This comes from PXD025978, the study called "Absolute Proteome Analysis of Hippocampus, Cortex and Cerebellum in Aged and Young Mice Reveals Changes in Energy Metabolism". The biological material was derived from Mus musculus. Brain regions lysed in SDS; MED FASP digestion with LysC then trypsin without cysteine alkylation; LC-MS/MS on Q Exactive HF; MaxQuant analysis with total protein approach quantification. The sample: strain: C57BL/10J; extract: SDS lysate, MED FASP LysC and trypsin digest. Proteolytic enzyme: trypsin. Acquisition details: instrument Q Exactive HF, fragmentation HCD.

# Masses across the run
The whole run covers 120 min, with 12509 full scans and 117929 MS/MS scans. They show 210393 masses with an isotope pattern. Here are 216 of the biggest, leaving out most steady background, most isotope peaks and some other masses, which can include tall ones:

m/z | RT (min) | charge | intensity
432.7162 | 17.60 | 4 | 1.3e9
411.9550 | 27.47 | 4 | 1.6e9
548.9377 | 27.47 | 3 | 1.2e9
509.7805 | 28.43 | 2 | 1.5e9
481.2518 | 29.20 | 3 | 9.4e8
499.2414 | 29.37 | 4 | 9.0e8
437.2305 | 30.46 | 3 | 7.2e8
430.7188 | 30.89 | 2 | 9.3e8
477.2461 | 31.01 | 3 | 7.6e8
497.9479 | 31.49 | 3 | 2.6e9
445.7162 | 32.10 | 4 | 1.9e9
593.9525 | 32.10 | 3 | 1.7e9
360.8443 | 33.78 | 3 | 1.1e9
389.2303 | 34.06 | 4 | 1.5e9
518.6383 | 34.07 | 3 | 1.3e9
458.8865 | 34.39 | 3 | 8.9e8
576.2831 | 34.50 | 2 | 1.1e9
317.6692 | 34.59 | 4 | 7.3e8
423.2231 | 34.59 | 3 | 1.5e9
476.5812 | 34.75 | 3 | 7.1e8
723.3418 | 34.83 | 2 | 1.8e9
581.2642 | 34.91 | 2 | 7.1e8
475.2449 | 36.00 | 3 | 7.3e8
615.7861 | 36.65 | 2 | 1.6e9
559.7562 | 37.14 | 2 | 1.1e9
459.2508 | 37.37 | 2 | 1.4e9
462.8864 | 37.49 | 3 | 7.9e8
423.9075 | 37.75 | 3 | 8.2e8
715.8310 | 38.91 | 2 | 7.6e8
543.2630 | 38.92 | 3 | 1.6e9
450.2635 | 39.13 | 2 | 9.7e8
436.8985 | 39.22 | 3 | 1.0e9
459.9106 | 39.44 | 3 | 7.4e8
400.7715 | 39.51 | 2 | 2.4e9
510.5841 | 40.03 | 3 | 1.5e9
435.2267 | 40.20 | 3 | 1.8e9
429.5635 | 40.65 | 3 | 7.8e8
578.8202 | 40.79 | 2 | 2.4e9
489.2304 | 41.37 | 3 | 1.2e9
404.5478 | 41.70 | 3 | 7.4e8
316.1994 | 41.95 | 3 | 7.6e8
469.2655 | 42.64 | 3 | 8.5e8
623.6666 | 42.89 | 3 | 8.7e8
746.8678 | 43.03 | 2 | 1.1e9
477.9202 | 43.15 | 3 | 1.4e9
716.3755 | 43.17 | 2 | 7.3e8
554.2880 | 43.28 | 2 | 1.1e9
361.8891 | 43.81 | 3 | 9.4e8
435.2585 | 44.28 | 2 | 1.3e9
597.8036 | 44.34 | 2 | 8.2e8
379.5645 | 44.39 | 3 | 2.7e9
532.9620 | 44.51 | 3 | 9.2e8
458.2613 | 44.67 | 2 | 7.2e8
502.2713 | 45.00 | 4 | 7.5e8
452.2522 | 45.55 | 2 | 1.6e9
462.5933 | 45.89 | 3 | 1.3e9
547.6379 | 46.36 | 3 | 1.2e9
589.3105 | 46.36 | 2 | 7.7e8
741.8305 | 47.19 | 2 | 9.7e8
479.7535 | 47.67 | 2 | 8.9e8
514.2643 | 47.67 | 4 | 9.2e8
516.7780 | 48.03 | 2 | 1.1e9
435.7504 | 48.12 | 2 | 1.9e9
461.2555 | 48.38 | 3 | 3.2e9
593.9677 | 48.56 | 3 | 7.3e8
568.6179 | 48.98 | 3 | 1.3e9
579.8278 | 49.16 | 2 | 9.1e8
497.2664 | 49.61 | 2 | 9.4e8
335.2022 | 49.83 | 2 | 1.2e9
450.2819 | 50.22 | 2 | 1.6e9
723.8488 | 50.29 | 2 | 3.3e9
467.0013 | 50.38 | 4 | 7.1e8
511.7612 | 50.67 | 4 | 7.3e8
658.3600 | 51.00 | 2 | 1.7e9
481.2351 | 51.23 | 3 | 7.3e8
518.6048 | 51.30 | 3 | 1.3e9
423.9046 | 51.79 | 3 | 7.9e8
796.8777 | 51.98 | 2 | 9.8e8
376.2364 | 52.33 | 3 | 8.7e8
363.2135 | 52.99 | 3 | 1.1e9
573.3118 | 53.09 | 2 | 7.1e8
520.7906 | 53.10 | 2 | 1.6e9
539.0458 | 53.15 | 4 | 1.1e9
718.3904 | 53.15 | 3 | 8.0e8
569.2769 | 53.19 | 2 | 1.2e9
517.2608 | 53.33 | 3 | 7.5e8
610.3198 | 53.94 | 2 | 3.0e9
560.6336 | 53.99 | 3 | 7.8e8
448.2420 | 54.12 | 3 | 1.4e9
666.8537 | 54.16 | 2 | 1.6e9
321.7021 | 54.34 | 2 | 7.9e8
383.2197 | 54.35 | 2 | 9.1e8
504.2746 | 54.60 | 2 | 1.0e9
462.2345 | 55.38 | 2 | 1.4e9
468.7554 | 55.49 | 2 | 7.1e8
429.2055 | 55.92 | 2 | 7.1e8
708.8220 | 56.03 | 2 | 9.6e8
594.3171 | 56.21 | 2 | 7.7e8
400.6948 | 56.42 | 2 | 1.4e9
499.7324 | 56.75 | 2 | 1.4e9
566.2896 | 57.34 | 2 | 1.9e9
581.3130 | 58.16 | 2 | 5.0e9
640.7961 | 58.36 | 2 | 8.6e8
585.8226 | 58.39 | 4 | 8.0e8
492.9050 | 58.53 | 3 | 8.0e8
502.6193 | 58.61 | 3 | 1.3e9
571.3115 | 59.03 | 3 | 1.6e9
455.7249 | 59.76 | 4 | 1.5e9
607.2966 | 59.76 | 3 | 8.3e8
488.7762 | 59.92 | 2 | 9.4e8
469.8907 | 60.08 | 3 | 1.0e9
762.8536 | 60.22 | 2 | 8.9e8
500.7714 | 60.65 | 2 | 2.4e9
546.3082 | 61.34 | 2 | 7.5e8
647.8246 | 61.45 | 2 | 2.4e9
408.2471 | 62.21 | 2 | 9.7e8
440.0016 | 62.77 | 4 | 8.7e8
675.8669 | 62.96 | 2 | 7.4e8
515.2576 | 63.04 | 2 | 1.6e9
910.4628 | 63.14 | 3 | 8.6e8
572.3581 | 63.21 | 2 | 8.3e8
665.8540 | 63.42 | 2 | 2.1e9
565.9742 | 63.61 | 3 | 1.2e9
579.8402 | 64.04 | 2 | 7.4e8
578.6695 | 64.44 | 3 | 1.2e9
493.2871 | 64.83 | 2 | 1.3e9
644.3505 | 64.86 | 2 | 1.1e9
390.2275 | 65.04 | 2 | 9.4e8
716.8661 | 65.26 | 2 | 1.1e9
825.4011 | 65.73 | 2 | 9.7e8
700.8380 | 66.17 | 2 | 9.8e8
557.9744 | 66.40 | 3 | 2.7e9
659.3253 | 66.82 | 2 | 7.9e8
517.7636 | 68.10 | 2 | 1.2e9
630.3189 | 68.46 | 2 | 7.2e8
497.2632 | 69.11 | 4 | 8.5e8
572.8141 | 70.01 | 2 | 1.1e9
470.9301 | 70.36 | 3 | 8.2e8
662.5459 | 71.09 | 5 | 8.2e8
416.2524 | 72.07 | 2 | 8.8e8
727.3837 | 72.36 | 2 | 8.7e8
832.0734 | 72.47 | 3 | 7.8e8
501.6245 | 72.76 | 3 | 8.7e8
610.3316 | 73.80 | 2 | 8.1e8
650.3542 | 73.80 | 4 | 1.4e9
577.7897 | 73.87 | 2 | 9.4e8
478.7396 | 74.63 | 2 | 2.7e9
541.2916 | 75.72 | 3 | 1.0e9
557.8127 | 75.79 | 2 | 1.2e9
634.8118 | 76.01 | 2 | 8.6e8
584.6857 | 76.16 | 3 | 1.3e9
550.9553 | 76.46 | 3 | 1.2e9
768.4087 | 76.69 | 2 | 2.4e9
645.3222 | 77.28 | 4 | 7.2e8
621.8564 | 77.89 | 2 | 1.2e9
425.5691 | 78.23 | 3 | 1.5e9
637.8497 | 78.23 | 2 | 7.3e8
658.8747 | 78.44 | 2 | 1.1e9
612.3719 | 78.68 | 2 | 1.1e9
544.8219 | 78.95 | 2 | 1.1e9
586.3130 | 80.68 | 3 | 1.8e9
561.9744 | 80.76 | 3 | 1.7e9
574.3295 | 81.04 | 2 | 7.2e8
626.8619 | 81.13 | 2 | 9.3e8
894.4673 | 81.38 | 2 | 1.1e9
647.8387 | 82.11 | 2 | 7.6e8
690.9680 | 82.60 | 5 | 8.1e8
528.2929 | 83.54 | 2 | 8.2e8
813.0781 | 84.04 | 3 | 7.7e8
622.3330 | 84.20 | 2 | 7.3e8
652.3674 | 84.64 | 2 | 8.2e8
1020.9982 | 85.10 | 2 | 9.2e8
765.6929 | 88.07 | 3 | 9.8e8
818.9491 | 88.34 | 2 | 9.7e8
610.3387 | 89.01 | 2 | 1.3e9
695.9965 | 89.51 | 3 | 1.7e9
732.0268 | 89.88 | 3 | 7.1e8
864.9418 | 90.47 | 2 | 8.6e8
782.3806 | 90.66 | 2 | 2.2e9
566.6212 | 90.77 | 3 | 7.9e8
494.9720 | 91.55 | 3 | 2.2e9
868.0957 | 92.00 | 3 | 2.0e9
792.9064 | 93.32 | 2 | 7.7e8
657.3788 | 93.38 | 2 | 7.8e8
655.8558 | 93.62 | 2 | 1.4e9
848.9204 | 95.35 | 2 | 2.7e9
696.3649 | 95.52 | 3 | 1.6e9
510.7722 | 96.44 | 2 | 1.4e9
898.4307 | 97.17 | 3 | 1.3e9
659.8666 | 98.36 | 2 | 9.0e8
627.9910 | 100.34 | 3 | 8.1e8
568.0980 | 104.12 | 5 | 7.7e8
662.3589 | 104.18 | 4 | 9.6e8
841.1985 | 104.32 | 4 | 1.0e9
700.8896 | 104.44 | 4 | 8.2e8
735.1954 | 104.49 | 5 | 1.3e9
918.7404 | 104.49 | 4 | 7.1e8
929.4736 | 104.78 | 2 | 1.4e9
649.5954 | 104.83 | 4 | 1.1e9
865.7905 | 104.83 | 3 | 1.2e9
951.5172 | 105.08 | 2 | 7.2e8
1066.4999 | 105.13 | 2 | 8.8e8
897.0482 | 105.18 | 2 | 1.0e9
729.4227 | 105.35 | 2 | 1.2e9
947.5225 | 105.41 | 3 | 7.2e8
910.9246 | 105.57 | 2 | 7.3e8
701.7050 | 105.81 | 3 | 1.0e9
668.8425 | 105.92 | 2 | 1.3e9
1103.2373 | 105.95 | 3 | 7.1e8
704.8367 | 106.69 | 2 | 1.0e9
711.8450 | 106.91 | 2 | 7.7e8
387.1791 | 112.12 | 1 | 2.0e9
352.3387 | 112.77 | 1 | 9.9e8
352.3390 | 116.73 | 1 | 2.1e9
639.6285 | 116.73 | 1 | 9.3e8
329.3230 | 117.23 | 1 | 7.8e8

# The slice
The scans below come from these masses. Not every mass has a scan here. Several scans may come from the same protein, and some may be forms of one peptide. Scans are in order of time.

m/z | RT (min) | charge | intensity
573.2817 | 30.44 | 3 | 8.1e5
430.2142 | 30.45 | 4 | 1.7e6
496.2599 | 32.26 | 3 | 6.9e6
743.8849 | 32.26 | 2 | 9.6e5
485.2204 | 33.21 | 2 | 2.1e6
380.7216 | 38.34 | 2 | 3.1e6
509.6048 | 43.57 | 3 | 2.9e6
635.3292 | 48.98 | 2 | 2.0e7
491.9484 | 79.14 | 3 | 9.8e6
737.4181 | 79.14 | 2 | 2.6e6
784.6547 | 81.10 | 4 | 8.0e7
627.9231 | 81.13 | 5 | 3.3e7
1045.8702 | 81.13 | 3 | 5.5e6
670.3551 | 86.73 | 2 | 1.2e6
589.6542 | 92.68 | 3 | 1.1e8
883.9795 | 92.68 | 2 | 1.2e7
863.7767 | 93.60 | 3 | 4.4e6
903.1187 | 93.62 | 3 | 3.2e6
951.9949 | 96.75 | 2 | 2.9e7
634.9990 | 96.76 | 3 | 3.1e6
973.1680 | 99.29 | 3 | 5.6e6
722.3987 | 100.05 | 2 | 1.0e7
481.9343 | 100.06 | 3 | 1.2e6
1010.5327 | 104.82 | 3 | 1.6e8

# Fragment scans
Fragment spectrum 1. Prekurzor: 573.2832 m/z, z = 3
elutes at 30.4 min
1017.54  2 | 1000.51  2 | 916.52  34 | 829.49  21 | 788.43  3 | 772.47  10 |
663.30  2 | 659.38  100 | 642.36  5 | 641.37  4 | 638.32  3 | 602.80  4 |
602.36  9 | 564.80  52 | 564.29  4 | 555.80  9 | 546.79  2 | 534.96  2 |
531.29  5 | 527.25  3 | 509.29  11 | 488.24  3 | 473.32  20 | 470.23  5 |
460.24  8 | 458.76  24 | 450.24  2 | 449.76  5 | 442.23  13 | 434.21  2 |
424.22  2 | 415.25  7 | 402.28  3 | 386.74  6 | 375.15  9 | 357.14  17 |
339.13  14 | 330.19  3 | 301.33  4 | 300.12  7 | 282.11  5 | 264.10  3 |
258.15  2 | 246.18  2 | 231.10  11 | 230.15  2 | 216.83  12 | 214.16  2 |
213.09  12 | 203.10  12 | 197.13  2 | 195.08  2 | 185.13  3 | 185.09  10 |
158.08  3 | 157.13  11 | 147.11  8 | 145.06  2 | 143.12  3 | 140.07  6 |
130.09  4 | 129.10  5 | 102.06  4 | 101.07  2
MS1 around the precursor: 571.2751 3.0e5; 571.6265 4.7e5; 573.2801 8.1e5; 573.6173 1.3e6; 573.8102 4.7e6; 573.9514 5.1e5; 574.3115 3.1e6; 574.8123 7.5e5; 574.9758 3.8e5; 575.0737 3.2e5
What each peak is:
  102.06 immonium E
  129.10 y1-H2O
  130.09 y1-NH3
  147.11 y1
  157.13 a2
  185.13 b2
  434.21 y4
  602.80 y11 2+
  638.32 y12 2+
Best hit: AIEEAPSVHHVNPSCK
Match confidence: 0.90
Other contenders: none in contention

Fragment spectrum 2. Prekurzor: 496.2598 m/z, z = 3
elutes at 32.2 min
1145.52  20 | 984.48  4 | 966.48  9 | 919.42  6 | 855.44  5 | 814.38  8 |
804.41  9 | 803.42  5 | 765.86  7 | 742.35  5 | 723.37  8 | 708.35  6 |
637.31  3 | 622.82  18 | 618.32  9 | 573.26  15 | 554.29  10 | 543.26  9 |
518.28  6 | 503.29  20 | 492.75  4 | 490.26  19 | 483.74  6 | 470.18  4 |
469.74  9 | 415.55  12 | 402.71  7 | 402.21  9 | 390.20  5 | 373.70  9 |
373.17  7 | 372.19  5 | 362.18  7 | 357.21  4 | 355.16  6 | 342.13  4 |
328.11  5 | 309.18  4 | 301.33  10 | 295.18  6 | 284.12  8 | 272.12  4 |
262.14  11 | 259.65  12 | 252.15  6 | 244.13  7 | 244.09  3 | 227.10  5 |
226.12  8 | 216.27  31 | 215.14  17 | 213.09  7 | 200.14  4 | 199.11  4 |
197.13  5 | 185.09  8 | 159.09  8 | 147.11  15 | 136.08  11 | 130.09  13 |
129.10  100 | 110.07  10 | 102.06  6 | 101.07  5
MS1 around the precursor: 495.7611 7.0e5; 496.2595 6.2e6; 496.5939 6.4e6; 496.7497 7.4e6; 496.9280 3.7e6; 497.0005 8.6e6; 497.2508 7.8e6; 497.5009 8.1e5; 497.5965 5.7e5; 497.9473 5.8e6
What each peak is:
  101.07 immonium Q
  102.06 a1
  110.07 immonium H
  129.10 y1-H2O
  130.09 y1-NH3
  136.08 immonium Y
  147.11 y1
  215.14 a2
  244.09 int. QD
  244.13 y2-H2O
  259.65 b4-H2O 2+
  262.14 y2
  309.18 b5-H2O 2+
  372.19 y3-H2O
  373.17 y3-NH3
  373.70 b6-H2O 2+
  390.20 y3
  402.21 b7-H2O 2+
  402.71 b7-NH3 2+
  415.55 y10 3+
  483.74 b8-H2O 2+
  490.26 prec-H2O 3+
  492.75 b8 2+
  518.28 b4-H2O
  554.29 y9 2+
  622.82 y10 2+
  723.37 y6
  803.42 b7-H2O
  804.41 b7-NH3
  966.48 b8-H2O
  984.48 b8
Best hit: ELHRVEGYIQDK
Match confidence: 0.99
Other contenders: none in contention

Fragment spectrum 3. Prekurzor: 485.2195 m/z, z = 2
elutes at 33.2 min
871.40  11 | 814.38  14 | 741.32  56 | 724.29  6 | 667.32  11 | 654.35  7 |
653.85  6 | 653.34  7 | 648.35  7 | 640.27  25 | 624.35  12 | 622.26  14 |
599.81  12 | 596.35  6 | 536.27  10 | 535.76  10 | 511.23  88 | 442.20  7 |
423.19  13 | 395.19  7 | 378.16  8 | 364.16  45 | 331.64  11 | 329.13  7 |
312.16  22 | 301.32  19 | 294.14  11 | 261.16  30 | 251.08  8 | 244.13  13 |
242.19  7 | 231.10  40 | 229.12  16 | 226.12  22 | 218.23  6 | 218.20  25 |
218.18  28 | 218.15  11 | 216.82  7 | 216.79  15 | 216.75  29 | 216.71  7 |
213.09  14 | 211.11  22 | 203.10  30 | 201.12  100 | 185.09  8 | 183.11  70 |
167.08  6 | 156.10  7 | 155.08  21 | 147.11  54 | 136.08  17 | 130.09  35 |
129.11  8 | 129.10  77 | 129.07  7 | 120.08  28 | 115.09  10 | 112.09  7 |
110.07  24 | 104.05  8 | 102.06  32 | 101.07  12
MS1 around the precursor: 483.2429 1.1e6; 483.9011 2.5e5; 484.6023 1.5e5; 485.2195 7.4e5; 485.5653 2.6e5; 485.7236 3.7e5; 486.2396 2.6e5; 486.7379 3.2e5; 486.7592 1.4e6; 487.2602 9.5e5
What each peak is:
  102.06 a1
  120.08 immonium F
  129.10 y1-H2O
  130.09 y1-NH3
  147.11 y1
  201.12 a2
  203.10 int. TE-CO
  211.11 b2-H2O
  213.09 int. TE-H2O
  229.12 b2
  231.10 int. TE
  244.13 y2-NH3
  251.08 int. FC
  261.16 y2
  312.16 b3-H2O
  364.16 y3
  378.16 int. TEF
  511.23 y4
  622.26 y5-H2O
  640.27 y5
  741.32 y6
Best hit: EVTEFCNK
Match confidence: 0.99
Other contenders: none in contention

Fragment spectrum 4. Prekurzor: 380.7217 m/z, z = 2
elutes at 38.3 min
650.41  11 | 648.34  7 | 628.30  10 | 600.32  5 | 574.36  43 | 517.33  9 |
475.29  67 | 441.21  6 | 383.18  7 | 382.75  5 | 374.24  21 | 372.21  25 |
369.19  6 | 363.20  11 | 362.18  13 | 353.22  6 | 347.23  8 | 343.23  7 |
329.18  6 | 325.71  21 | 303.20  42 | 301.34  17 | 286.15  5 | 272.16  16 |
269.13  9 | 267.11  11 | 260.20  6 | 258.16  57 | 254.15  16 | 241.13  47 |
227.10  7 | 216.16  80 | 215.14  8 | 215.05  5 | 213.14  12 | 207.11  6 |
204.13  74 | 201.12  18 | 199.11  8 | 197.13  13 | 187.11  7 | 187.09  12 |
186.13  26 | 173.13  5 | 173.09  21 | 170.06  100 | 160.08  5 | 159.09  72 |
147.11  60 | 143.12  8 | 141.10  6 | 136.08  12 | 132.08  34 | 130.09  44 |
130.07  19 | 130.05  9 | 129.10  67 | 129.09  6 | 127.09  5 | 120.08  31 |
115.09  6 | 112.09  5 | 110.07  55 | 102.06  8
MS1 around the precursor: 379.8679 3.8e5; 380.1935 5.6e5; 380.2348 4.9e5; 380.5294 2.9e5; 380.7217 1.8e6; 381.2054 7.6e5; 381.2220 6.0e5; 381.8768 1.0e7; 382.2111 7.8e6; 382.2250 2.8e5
What each peak is:
  129.10 y1-H2O
  130.09 y1-NH3
  147.11 y1
  159.09 immonium W
  186.13 y2-H2O
  187.11 y2-NH3
  204.13 y2
  254.15 int. VTA-H2O
  258.16 a2
  272.16 int. VTA
  286.15 b2
  303.20 y3
  329.18 int. TAVG
  372.21 prec-NH3 2+
  374.24 y4
  475.29 y5
  574.36 y6
Best hit: WVTAVGK
Match confidence: 0.99
Other contenders: none in contention

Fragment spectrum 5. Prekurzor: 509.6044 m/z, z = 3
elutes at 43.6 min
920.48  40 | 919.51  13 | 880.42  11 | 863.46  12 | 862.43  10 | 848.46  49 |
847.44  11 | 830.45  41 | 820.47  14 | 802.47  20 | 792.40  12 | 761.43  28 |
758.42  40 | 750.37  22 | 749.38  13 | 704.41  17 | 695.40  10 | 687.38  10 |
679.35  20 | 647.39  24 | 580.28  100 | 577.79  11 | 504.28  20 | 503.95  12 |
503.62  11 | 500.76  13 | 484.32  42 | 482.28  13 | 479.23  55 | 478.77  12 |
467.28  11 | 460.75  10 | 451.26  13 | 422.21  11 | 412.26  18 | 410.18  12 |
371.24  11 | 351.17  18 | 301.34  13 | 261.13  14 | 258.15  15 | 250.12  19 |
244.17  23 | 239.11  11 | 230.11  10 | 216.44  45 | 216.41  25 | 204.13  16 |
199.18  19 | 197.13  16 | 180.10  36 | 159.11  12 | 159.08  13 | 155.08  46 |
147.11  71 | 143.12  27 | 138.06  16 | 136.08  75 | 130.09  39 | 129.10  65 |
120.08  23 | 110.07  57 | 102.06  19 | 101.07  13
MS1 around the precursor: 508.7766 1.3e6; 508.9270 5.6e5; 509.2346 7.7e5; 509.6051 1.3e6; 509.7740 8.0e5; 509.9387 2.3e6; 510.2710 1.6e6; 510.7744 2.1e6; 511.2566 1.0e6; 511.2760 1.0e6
What each peak is:
  129.10 y1-H2O
  130.09 y1-NH3
  136.08 immonium Y
  147.11 y1
  159.08 int. TG
  230.11 int. TGA
  250.12 y2
  351.17 y3
  371.24 b3
  422.21 y4
  479.23 y5
  484.32 b4
  580.28 y6
  647.39 b5
  679.35 y7
  687.38 b6-NH3
  704.41 b6
  761.43 b7
  820.47 a8
  830.45 b8-H2O
  848.46 b8
  880.42 y10
Best hit: TRIIYGGSVTGATCK
Match confidence: 0.99
Other contenders: none in contention

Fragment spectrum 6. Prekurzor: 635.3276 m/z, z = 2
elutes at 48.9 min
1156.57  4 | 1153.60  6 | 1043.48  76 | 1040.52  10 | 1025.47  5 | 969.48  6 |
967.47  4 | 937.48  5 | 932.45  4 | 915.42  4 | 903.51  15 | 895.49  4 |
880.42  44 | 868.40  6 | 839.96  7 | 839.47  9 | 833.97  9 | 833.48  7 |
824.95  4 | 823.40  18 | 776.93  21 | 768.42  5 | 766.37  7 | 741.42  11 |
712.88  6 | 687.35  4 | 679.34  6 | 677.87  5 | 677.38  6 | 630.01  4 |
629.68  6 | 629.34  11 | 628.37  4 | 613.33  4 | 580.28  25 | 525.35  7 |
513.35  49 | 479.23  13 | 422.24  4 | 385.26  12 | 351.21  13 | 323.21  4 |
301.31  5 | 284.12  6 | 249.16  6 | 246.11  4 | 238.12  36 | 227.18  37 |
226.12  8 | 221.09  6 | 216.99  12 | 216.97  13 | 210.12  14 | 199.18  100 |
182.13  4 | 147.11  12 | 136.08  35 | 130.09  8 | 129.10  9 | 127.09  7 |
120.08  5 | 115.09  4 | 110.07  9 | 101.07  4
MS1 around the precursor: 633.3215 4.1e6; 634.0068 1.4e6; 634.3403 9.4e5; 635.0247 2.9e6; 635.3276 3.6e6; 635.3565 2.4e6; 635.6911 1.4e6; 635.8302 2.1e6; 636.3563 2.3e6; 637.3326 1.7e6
Compared with scan 5, this peptide measures about 257.15 Da lighter. The peaks in common include scan 5's y1, y5, y6, y7 and y10. Moved by the same mass: that scan's b4 to 227.18 (b2 here).
What each peak is:
  129.10 y1-H2O
  130.09 y1-NH3
  136.08 immonium Y
  147.11 y1
  199.18 a2
  221.09 int. YG
  227.18 b2
  479.23 y5
  580.28 y6
  679.34 y7
  766.37 y8
  823.40 y9
  880.42 y10
  1025.47 y11-H2O
  1043.48 y11
  1156.57 y12
Best hit: IIYGGSVTGATCK
Match confidence: 0.99
Other contenders: none in contention

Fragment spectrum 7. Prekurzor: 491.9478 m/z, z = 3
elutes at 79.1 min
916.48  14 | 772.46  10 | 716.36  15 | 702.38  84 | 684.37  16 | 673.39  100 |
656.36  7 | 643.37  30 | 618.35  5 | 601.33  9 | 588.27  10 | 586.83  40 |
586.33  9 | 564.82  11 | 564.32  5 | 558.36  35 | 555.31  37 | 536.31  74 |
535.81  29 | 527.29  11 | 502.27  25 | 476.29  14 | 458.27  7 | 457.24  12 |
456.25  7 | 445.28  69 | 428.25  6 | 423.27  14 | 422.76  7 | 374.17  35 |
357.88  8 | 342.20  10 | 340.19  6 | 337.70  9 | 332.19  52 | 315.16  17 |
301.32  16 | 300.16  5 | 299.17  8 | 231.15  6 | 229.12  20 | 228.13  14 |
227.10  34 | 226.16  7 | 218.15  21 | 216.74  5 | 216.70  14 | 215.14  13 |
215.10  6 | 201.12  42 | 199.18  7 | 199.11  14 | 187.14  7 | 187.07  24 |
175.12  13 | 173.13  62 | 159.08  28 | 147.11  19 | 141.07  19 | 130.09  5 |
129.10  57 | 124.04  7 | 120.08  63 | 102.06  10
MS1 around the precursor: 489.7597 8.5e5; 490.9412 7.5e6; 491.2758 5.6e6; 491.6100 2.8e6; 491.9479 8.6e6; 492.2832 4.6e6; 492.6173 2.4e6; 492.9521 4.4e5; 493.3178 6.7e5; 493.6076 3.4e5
What each peak is:
  102.06 immonium E
  120.08 immonium F
  129.10 y1-H2O
  130.09 y1-NH3
  147.11 y1
  173.13 a2
  199.11 int. PE-CO
  201.12 b2
  215.10 int. VD
  218.15 y2
  226.16 int. KP
  227.10 int. PE
  228.13 int. IN
  229.12 int. DI
  299.17 int. INA
  315.16 y3-NH3
  332.19 y3
  342.20 int. DII
  374.17 int. PEF
  428.25 y4-NH3
  445.28 y4
  456.25 int. DIIN
  502.27 int. KPEF
  555.31 b5
  558.36 y5
  588.27 int. PEFVD
  656.36 y6-NH3
  673.39 y6
  684.37 b6-H2O
  702.38 b6
  772.46 y7
  916.48 b8
Best hit: SLKPEFVDIINAK
Match confidence: 0.99
Other contenders: none in contention

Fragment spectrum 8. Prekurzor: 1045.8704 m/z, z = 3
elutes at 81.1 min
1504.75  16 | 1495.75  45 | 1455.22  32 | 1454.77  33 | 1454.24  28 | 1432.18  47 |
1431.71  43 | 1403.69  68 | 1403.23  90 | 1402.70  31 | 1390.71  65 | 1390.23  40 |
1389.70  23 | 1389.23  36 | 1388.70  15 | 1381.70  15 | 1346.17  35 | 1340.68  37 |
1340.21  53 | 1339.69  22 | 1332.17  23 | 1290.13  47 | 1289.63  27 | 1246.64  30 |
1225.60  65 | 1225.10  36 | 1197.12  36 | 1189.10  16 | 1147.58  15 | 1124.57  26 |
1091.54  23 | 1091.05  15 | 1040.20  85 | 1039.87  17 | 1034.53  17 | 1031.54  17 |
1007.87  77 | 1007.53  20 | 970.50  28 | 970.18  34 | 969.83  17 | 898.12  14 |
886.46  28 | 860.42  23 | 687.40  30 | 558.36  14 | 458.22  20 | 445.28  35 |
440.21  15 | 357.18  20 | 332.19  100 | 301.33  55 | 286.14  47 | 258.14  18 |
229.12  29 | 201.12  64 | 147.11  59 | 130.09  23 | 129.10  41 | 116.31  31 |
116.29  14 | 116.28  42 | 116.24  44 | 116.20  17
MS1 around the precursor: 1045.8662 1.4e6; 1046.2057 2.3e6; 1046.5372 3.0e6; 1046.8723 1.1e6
What each peak is:
  129.10 y1-H2O
  130.09 y1-NH3
  147.11 y1
  201.12 a2
  229.12 b2
  258.14 a3
  286.14 b3
  332.19 y3
  357.18 b4
  440.21 b5-H2O
  445.28 y4
  458.22 b5
  558.36 y5
  687.40 y6
  969.83 y26 3+
  1007.53 y27 3+
  1039.87 prec-H2O 3+
  1040.20 prec-NH3 3+
  1091.05 y19 2+
  1147.58 y20 2+
  1197.12 y21 2+
  1225.10 b22 2+
  1225.60 b22 2+ isotope
  1246.64 y22 2+
  1289.63 b23 2+
  1290.13 b23 2+ isotope
  1339.69 y23 2+
  1346.17 b24 2+
  1381.70 y24-NH3 2+
  1390.23 y24 2+
  1402.70 b25 2+
  1454.24 y26 2+
  1504.75 b14-NH3
Best hit: DLGATWVVLGHSERRHVFGESDELIGQK
Match confidence: 0.90
Other contenders: none in contention

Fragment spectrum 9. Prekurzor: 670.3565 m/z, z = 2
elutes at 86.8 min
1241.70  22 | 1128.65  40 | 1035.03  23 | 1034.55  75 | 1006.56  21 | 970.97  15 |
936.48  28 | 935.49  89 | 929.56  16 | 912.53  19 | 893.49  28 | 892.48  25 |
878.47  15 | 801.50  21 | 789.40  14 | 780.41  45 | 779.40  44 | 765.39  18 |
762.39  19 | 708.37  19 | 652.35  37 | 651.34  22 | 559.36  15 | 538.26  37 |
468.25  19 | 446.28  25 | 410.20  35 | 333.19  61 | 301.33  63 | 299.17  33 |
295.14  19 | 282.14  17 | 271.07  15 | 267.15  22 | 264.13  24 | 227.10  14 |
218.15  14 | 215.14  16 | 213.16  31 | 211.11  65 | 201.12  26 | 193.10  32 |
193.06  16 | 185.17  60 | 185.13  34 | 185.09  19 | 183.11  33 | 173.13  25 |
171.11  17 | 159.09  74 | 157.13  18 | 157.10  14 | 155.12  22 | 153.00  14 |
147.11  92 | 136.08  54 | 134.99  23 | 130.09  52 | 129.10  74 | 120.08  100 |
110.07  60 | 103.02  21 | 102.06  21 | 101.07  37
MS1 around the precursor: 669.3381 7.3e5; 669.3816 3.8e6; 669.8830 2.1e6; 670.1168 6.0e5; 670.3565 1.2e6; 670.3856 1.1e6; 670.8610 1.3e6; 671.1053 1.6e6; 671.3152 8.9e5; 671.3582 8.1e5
What each peak is:
  102.06 immonium E
  110.07 immonium H
  193.06 y2
  468.25 b10 2+
  708.37 b7
  765.39 b8
  878.47 b9
  935.49 b10
Best hit: VSHALAEGLGVIAC
Match confidence: 0.85
Other contenders: other (0.15)

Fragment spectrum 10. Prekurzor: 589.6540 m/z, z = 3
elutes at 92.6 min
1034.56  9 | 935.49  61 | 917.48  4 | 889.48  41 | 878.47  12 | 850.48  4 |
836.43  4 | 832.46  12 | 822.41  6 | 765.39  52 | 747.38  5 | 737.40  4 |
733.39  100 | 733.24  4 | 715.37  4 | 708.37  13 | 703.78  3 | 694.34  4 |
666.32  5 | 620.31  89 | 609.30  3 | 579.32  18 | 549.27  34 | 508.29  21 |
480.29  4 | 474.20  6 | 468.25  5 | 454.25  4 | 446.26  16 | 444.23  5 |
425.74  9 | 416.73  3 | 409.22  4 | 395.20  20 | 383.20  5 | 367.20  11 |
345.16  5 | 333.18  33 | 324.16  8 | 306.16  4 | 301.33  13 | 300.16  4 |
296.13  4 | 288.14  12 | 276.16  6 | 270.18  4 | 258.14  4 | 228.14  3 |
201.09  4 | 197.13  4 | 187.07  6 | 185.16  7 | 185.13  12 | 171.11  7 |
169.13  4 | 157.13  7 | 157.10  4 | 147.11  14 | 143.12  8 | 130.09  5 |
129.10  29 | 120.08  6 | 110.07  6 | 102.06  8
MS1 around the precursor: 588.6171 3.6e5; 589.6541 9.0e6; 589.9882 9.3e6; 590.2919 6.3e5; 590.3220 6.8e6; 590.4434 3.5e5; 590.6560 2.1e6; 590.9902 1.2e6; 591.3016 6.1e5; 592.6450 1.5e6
Compared with scan 9, this peptide measures about 427.24 Da heavier. The peaks in common include scan 9's b7, b8, b9, b10 and b10 2+. Moved by the same mass: scan 9's y2 to 620.31 (y6 here).
What each peak is:
  102.06 immonium E
  110.07 immonium H
  129.10 y1-H2O
  130.09 y1-NH3
  143.12 int. GL-CO
  147.11 y1
  157.10 int. GV
  157.13 int. AL-CO
  171.11 int. GL
  185.13 int. AL
  187.07 int. EG
  201.09 int. AE
  228.14 int. GLG
  258.14 y2-H2O
  270.18 int. LGV
  276.16 y2
  288.14 int. IAC
  296.13 int. SHA
  300.16 int. EGL
  306.16 b3-H2O
  324.16 b3
  333.18 y3
  345.16 int. ACIG
  367.20 y7 2+
  383.20 b8 2+
  395.20 b4
  409.22 int. SHAL
  416.73 y8 2+
  446.26 y4
  468.25 b10 2+
  480.29 a5
  508.29 b5
  549.27 y5
  579.32 b6
  620.31 y6
  708.37 b7
  715.37 y7-H2O
  733.39 y7
  737.40 b16-H2O 2+
  747.38 b8-H2O
  765.39 b8
  832.46 y8
  850.48 a9
  878.47 b9
  889.48 y9
  917.48 b10-H2O
  935.49 b10
  1034.56 b11
Best hit: VSHALAEGLGVIACIGEK
Match confidence: 0.99
Other contenders: none in contention

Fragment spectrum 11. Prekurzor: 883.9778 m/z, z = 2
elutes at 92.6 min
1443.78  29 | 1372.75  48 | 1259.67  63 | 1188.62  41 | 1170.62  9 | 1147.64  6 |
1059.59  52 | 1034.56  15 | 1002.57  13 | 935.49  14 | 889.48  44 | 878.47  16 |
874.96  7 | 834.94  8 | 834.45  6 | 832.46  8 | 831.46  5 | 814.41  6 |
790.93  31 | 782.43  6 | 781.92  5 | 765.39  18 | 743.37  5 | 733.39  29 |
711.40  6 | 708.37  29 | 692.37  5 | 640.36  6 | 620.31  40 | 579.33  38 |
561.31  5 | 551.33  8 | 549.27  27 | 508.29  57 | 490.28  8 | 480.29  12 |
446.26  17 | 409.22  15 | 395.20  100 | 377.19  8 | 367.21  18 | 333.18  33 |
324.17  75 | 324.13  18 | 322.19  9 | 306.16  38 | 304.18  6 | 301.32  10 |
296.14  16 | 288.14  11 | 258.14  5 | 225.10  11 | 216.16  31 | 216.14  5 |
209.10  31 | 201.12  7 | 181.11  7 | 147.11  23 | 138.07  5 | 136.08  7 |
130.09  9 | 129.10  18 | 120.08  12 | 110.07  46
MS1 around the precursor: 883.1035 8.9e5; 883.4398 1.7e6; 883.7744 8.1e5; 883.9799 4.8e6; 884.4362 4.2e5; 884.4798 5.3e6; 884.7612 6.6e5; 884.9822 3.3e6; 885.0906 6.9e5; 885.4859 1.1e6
The same neutral mass as scan 10, in a different charge state and at about the same time. Recurring here: that scan's y1, y3, y4, y5, y6, y7, y8 and y9.
What each peak is:
  110.07 immonium H
  129.10 y1-H2O
  130.09 y1-NH3
  147.11 y1
  181.11 int. HA-CO
  209.10 int. HA
  225.10 int. SH
  258.14 y2-H2O
  296.14 int. SHA
  306.16 b3-H2O
  322.19 int. HAL
  324.17 b3
  333.18 y3
  367.21 a4
  377.19 b4-H2O
  395.20 b4
  409.22 int. SHAL
  446.26 y4
  508.29 b5
  549.27 y5
  551.33 a6
  561.31 b6-H2O
  579.33 b6
  620.31 y6
  708.37 b7
  733.39 y7
  765.39 b8
  781.92 y16-H2O 2+
  782.43 y16-H2O 2+ isotope
  790.93 y16 2+
  832.46 y8
  834.45 y17 2+
  834.94 y17 2+ isotope
  878.47 b9
  889.48 y9
  935.49 b10
  1002.57 y10
  1034.56 b11
  1059.59 y11
  1147.64 b12
  1170.62 y12-H2O
  1188.62 y12
  1259.67 y13
  1372.75 y14
  1443.78 y15
Best hit: VSHALAEGLGVIACIGEK
Match confidence: 0.99
Other contenders: none in contention

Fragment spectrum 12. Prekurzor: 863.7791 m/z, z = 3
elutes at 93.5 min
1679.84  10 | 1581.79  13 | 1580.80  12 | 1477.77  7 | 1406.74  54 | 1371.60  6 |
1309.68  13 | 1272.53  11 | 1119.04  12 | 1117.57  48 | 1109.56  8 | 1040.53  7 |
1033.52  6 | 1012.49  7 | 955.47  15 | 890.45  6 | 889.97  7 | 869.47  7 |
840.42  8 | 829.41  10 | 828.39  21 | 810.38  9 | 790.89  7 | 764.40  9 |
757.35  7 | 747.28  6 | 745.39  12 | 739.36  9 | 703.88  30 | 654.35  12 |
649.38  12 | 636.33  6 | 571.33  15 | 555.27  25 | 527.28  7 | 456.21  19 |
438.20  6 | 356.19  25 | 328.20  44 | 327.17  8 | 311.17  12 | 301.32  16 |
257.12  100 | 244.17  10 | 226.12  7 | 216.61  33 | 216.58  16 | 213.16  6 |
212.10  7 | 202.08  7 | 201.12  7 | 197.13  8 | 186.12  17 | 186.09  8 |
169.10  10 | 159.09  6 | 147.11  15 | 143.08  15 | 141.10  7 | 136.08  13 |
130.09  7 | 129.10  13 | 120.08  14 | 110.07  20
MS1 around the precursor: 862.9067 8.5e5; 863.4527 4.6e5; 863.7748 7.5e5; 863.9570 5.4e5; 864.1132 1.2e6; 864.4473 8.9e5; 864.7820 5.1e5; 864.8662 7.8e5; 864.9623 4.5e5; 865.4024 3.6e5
What each peak is:
  120.08 immonium F
  129.10 y1-H2O
  130.09 y1-NH3
  136.08 immonium Y
  141.10 int. PA-CO
  143.08 b2
  147.11 y1
  169.10 int. PA
  186.09 int. AN
  197.13 int. VP
  226.12 int. PAG
  257.12 b3
  311.17 int. NVP
  327.17 int. PAGT
  328.20 a4
  356.19 b4
  456.21 int. PAGTE
  555.27 int. PAGTEV
  649.38 y5
  703.88 y12 2+
  764.40 y6
  790.89 y14 2+
  840.42 y15 2+
  889.97 y16 2+
  1033.52 y19 2+
  1040.53 y8
  1117.57 y21 2+
  1309.68 y11
  1406.74 y12
  1477.77 y13
  1580.80 y14
  1581.79 y14 isotope
  1679.84 y15
Best hit: AANVPAGTEVVCAPPTAYIDFARQK
Match confidence: 0.99
Other contenders: none in contention

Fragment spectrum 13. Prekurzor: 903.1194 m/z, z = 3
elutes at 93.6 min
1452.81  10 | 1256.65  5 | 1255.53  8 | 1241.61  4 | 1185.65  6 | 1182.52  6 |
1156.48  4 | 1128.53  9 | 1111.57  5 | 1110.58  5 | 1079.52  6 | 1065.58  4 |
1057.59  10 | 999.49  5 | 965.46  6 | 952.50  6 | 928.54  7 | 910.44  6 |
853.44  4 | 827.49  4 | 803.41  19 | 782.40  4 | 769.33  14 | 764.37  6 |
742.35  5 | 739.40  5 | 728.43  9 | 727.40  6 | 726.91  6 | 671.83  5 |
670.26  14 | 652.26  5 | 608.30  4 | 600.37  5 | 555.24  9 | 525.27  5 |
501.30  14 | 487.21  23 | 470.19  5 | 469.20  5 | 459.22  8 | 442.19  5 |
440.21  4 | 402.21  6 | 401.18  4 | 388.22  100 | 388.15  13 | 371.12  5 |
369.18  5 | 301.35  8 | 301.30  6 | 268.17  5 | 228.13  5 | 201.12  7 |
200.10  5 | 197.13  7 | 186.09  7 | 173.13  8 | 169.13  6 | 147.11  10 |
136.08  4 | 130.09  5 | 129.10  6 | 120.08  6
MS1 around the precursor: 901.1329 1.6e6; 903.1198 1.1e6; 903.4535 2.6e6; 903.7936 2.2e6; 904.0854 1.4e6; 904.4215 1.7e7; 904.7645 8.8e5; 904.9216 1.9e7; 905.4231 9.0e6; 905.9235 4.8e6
What each peak is:
  129.10 y1-H2O
  130.09 y1-NH3
  147.11 y1
  169.13 int. VP-CO
  173.13 int. TV-CO
  186.09 b2
  197.13 int. VP
  200.10 int. AQ
  201.12 int. TV
  228.13 int. VQ
  268.17 int. PVA
  369.18 int. DVPG
  371.12 b4-NH3
  388.15 b4
  388.22 y4
  440.21 int. PGDVA
  459.22 a5
  469.20 b5-H2O
  470.19 b5-NH3
  487.21 b5
  501.30 y5
  525.27 int. PVAQE
  555.24 int. PGDVAD
  600.37 y6
  726.91 y14 2+
  727.40 y14 2+ isotope
  728.43 y7
  827.49 y8
  928.54 y9
  1057.59 y10
  1156.48 b12
  1185.65 y11
  1255.53 b13
  1452.81 y14
Best hit: ANSDVPGDVADDVPVAQETVQVIPGSK
Match confidence: 0.99
Other contenders: none in contention
Probably mixed in: AYHEQLSVAEITNACFEPANQM[Oxidation]VK, charge 3, m/z 903.76; its peaks: b6 742.35, y7 803.41, b9 999.49, y9 1079.52, b10 1128.53, y10 1182.52, b11 1241.61

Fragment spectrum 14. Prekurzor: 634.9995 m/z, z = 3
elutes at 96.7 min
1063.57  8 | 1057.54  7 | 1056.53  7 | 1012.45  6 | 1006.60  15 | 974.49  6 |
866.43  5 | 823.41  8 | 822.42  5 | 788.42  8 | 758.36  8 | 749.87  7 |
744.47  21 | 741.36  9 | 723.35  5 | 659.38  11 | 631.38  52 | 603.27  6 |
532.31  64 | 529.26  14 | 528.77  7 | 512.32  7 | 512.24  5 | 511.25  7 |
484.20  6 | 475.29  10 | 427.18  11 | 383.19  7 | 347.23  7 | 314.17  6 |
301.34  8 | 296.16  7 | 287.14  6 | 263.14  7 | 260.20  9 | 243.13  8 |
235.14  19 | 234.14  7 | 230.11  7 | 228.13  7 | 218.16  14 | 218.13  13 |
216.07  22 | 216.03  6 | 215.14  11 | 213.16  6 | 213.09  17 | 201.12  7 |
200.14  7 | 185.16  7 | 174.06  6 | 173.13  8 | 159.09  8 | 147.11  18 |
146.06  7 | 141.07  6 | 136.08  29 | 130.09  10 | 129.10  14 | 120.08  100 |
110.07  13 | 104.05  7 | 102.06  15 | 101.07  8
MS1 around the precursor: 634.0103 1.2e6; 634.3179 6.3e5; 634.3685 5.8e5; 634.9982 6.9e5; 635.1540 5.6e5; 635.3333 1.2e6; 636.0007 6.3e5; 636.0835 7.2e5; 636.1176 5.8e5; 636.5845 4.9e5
What each peak is:
  101.07 immonium Q
  102.06 a1
  120.08 immonium F
  129.10 y1-H2O
  130.09 y1-NH3
  147.11 y1
  185.16 int. LV-CO
  201.12 y4-NH3 2+
  213.09 int. PD
  213.16 int. LV
  215.14 a2
  243.13 b2
  260.20 y2
  287.14 int. ASQ
  296.16 b3-H2O
  314.17 b3
  347.23 y3
  383.19 b4-H2O
  427.18 int. PDVD
  475.29 y5
  511.25 b5-H2O
  512.24 b5-NH3
  529.26 b5
  532.31 y6
  631.38 y7
  744.47 y8
  822.42 y17-NH3 2+
  1012.45 b10
  1063.57 y11
Best hit: ELASQPDVDGFLVGGASLK
Match confidence: 0.99
Other contenders: none in contention

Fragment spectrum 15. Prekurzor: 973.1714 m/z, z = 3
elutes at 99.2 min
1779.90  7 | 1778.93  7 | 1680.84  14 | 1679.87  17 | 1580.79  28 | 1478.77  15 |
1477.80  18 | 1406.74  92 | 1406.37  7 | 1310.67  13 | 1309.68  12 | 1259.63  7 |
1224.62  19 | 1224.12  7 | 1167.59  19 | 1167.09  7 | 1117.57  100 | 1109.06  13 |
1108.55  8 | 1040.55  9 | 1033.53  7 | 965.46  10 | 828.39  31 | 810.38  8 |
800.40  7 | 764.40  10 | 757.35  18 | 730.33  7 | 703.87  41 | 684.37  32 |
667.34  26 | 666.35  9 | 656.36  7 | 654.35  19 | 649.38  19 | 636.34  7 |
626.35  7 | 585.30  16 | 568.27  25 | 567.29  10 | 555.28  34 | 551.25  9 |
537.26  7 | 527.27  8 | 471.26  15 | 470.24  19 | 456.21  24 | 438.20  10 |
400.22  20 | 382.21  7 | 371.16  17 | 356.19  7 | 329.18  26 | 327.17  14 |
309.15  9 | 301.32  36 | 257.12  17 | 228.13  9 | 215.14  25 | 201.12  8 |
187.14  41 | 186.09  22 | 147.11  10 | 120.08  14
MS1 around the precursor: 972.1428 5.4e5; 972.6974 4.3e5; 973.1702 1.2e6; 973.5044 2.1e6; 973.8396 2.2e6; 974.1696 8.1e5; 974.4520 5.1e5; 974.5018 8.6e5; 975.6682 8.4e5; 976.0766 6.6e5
Compared with scan 12, the neutral mass is about 328.18 Da heavier. Recurring here: scan 12's y11, y12, y12 2+, y13, y14, y15, y19 2+ and y21 2+. Shifted by that mass: that scan's b2 to 471.26 (b5 here), b3 to 585.30 (b6 here), b4 to 684.37 (b7 here).
What each peak is:
  120.08 immonium F
  147.11 y1
  186.09 int. NA
  187.14 a2
  215.14 b2
  228.13 int. LN
  257.12 int. NAA
  327.17 int. PAGT
  329.18 b3
  356.19 int. AANV
  371.16 int. NAAN
  382.21 b4-H2O
  400.22 b4
  456.21 int. PAGTE
  471.26 b5
  555.28 int. PAGTEV
  567.29 b6-H2O
  568.27 b6-NH3
  585.30 b6
  649.38 y5
  666.35 b7-H2O
  667.34 b7-NH3
  684.37 b7
  703.87 y12 2+
  764.40 y6
  1033.53 y19 2+
  1040.55 y8
  1108.55 y21-H2O 2+
  1109.06 y21-NH3 2+
  1117.57 y21 2+
  1167.09 y22 2+
  1167.59 y22 2+ isotope
  1224.12 y23 2+
  1224.62 y23 2+ isotope
  1259.63 y24 2+
  1309.68 y11
  1406.74 y12
  1477.80 y13
  1580.79 y14
  1679.87 y15
  1778.93 y16
Best hit: TLNAANVPAGTEVVCAPPTAYIDFARQK
Match confidence: 0.99
Other contenders: none in contention

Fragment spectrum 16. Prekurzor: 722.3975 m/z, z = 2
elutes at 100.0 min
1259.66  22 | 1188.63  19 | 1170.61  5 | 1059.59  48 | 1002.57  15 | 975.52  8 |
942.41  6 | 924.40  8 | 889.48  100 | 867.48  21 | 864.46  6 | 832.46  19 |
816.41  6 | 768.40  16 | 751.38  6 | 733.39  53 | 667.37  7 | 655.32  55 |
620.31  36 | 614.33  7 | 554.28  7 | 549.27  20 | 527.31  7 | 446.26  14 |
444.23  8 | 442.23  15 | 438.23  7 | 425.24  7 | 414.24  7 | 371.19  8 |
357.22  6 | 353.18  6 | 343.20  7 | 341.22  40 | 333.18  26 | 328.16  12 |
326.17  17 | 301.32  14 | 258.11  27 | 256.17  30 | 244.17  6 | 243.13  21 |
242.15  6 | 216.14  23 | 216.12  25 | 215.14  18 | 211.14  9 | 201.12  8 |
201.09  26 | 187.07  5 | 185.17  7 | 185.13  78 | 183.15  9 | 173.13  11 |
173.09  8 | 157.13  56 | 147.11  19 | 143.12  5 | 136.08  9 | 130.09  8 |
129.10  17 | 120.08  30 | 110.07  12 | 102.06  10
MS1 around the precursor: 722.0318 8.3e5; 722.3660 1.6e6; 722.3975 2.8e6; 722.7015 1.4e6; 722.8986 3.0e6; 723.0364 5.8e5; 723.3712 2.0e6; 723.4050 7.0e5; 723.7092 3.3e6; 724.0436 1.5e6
Against scan 10, the neutral mass is about 323.16 Da lighter. Shared peaks include that scan's y1, y3, y4, y5, y6, y7, y8 and y9. Moved by the same mass: that scan's b5 to 185.13 (b2 here), b6 to 256.17 (b3 here), b8 to 442.23 (b5 here).
What each peak is:
  102.06 immonium E
  129.10 y1-H2O
  130.09 y1-NH3
  147.11 y1
  157.13 a2
  173.09 int. AE-CO
  185.13 b2
  187.07 int. EG
  201.09 int. AE
  256.17 b3
  258.11 int. AEG
  333.18 y3
  341.22 int. GVIA
  371.19 int. LAEG
  414.24 a5
  442.23 b5
  446.26 y4
  549.27 y5
  620.31 y6
  733.39 y7
  832.46 y8
  889.48 y9
  1002.57 y10
  1059.59 y11
  1170.61 y12-H2O
  1188.63 y12
  1259.66 y13
Best hit: ALAEGLGVIACIGEK
Match confidence: 0.99
Other contenders: none in contention

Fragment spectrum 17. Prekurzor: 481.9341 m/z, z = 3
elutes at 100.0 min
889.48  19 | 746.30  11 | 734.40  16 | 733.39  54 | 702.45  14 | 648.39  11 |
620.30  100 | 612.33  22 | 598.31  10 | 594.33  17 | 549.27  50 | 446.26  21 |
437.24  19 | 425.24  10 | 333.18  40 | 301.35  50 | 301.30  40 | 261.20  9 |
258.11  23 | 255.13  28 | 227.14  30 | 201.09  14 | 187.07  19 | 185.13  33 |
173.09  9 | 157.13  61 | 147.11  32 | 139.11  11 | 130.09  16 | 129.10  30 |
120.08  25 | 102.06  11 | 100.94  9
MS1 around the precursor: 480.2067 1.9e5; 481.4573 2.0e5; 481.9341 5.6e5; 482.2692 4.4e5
The same neutral mass as scan 16, at another charge and at about the same time. Recurring here: that scan's b2, y1, y3, y4, y5, y6, y7 and y9.
What each peak is:
  102.06 immonium E
  129.10 y1-H2O
  130.09 y1-NH3
  147.11 y1
  157.13 a2
  173.09 int. AE-CO
  185.13 b2
  187.07 int. EG
  201.09 int. AE
  258.11 int. AEG
  333.18 y3
  446.26 y4
  549.27 y5
  594.33 b7-H2O
  612.33 b7
  620.30 y6
  733.39 y7
  889.48 y9
Best hit: ALAEGLGVIACIGEK
Match confidence: 0.99
Other contenders: none in contention

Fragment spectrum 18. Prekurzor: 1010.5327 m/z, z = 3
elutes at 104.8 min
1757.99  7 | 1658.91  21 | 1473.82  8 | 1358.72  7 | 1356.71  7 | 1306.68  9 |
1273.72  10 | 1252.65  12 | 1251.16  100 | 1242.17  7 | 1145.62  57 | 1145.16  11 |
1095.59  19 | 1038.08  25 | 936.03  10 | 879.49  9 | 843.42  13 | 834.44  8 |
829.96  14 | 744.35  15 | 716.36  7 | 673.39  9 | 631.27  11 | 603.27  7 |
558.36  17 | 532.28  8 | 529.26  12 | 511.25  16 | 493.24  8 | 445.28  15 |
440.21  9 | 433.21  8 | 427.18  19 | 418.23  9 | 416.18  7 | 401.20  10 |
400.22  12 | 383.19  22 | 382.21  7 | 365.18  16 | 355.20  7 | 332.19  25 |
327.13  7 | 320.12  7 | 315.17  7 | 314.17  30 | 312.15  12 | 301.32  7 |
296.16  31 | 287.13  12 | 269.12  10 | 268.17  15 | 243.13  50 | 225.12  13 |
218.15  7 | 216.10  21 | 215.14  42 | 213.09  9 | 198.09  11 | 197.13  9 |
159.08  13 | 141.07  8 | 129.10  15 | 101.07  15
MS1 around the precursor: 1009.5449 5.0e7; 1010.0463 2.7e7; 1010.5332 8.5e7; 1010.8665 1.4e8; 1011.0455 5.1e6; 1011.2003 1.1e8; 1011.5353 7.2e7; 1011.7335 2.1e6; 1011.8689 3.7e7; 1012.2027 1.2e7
Relative to scan 14, this peptide measures about 1126.60 Da heavier. The peaks in common include scan 14's b2, b3 and b5. Moved by the same mass: scan 14's y1 to 1273.72 (y11 here), y3 to 1473.82 (y13 here), y6 to 1658.91 (y16 here), y7 to 1757.99 (y17 here).
What each peak is:
  101.07 immonium Q
  129.10 y1-H2O
  141.07 int. AS-H2O
  159.08 int. AS
  198.09 int. SQ-H2O
  213.09 int. PD
  215.14 a2
  216.10 int. SQ
  218.15 y2
  225.12 b2-H2O
  243.13 b2
  269.12 int. ASQ-H2O
  287.13 int. ASQ
  296.16 b3-H2O
  312.15 int. PDV
  314.17 b3
  315.17 y3-NH3
  320.12 int. DGF
  332.19 y3
  355.20 int. KPE
  383.19 b4-H2O
  400.22 int. LASQ
  401.20 b4
  427.18 int. PDVD
  433.21 int. DGFL
  440.21 int. QPDV
  445.28 y4
  511.25 b5-H2O
  529.26 b5
  558.36 y5
  673.39 y6
  829.96 y16 2+
  879.49 y17 2+
  936.03 y18 2+
  1038.08 y20 2+
  1095.59 y21 2+
  1145.62 y10
  1242.17 y24-H2O 2+
  1251.16 y24 2+
  1273.72 y11
  1306.68 y25-NH3 2+
  1358.72 y26 2+
  1473.82 y13
  1658.91 y16
  1757.99 y17
Best hit: ELASQPDVDGFLVGGASLKPEFVDIINAK
Match confidence: 0.99
Other contenders: none in contention

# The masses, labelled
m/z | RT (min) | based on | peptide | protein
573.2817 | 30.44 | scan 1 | AIEEAPSVHHVNPSCK | Ptges2
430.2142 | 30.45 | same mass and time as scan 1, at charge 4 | AIEEAPSVHHVNPSCK | Ptges2
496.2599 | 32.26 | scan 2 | ELHRVEGYIQDK | Osbpl2
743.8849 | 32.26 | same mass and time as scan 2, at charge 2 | ELHRVEGYIQDK | Osbpl2
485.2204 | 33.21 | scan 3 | EVTEFCNK | Ptges2
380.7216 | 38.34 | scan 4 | WVTAVGK | Ptges2
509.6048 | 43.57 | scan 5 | TRIIYGGSVTGATCK | Tpi1
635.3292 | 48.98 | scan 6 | IIYGGSVTGATCK | Tpi1
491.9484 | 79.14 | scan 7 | SLKPEFVDIINAK | Tpi1
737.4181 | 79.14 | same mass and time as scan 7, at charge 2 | SLKPEFVDIINAK | Tpi1
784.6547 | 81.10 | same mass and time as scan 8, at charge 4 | DLGATWVVLGHSERRHVFGESDELIGQK | Tpi1
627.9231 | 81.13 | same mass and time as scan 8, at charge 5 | DLGATWVVLGHSERRHVFGESDELIGQK | Tpi1
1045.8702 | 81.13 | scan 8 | DLGATWVVLGHSERRHVFGESDELIGQK | Tpi1
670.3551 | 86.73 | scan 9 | VSHALAEGLGVIAC | Tpi1
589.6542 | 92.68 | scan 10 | VSHALAEGLGVIACIGEK | Tpi1
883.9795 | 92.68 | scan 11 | VSHALAEGLGVIACIGEK | Tpi1
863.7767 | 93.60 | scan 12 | AANVPAGTEVVCAPPTAYIDFARQK | Tpi1
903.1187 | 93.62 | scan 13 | ANSDVPGDVADDVPVAQETVQVIPGSK | Osbpl2
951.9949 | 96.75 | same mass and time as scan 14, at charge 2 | ELASQPDVDGFLVGGASLK | Tpi1
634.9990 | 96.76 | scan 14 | ELASQPDVDGFLVGGASLK | Tpi1
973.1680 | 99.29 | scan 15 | TLNAANVPAGTEVVCAPPTAYIDFARQK | Tpi1
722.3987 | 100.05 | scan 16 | ALAEGLGVIACIGEK | Tpi1
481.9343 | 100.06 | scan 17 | ALAEGLGVIACIGEK | Tpi1
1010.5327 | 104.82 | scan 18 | ELASQPDVDGFLVGGASLKPEFVDIINAK | Tpi1

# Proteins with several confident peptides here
- Scans 1, 3 and 4: 3 peptides of Prostaglandin E synthase 2 (Ptges2, Q8BWM0). These scans cover residues 200-207, 313-319 and 368-383 of its 384 residues.
- Scans 2 and 13: 2 peptides of Oxysterol-binding protein-related protein 2 (Osbpl2, Q8BX94). These scans cover residues 279-290 and 339-365 of its 484 residues.
- Scans 5, 6, 7, 8, 9, 10, 11, 12, 14, 15, 16, 17 and 18: 11 peptides of Triosephosphate isomerase (Tpi1, P17751). These scans cover residues 28-55, 86-131 and 205-248 of its 249 residues.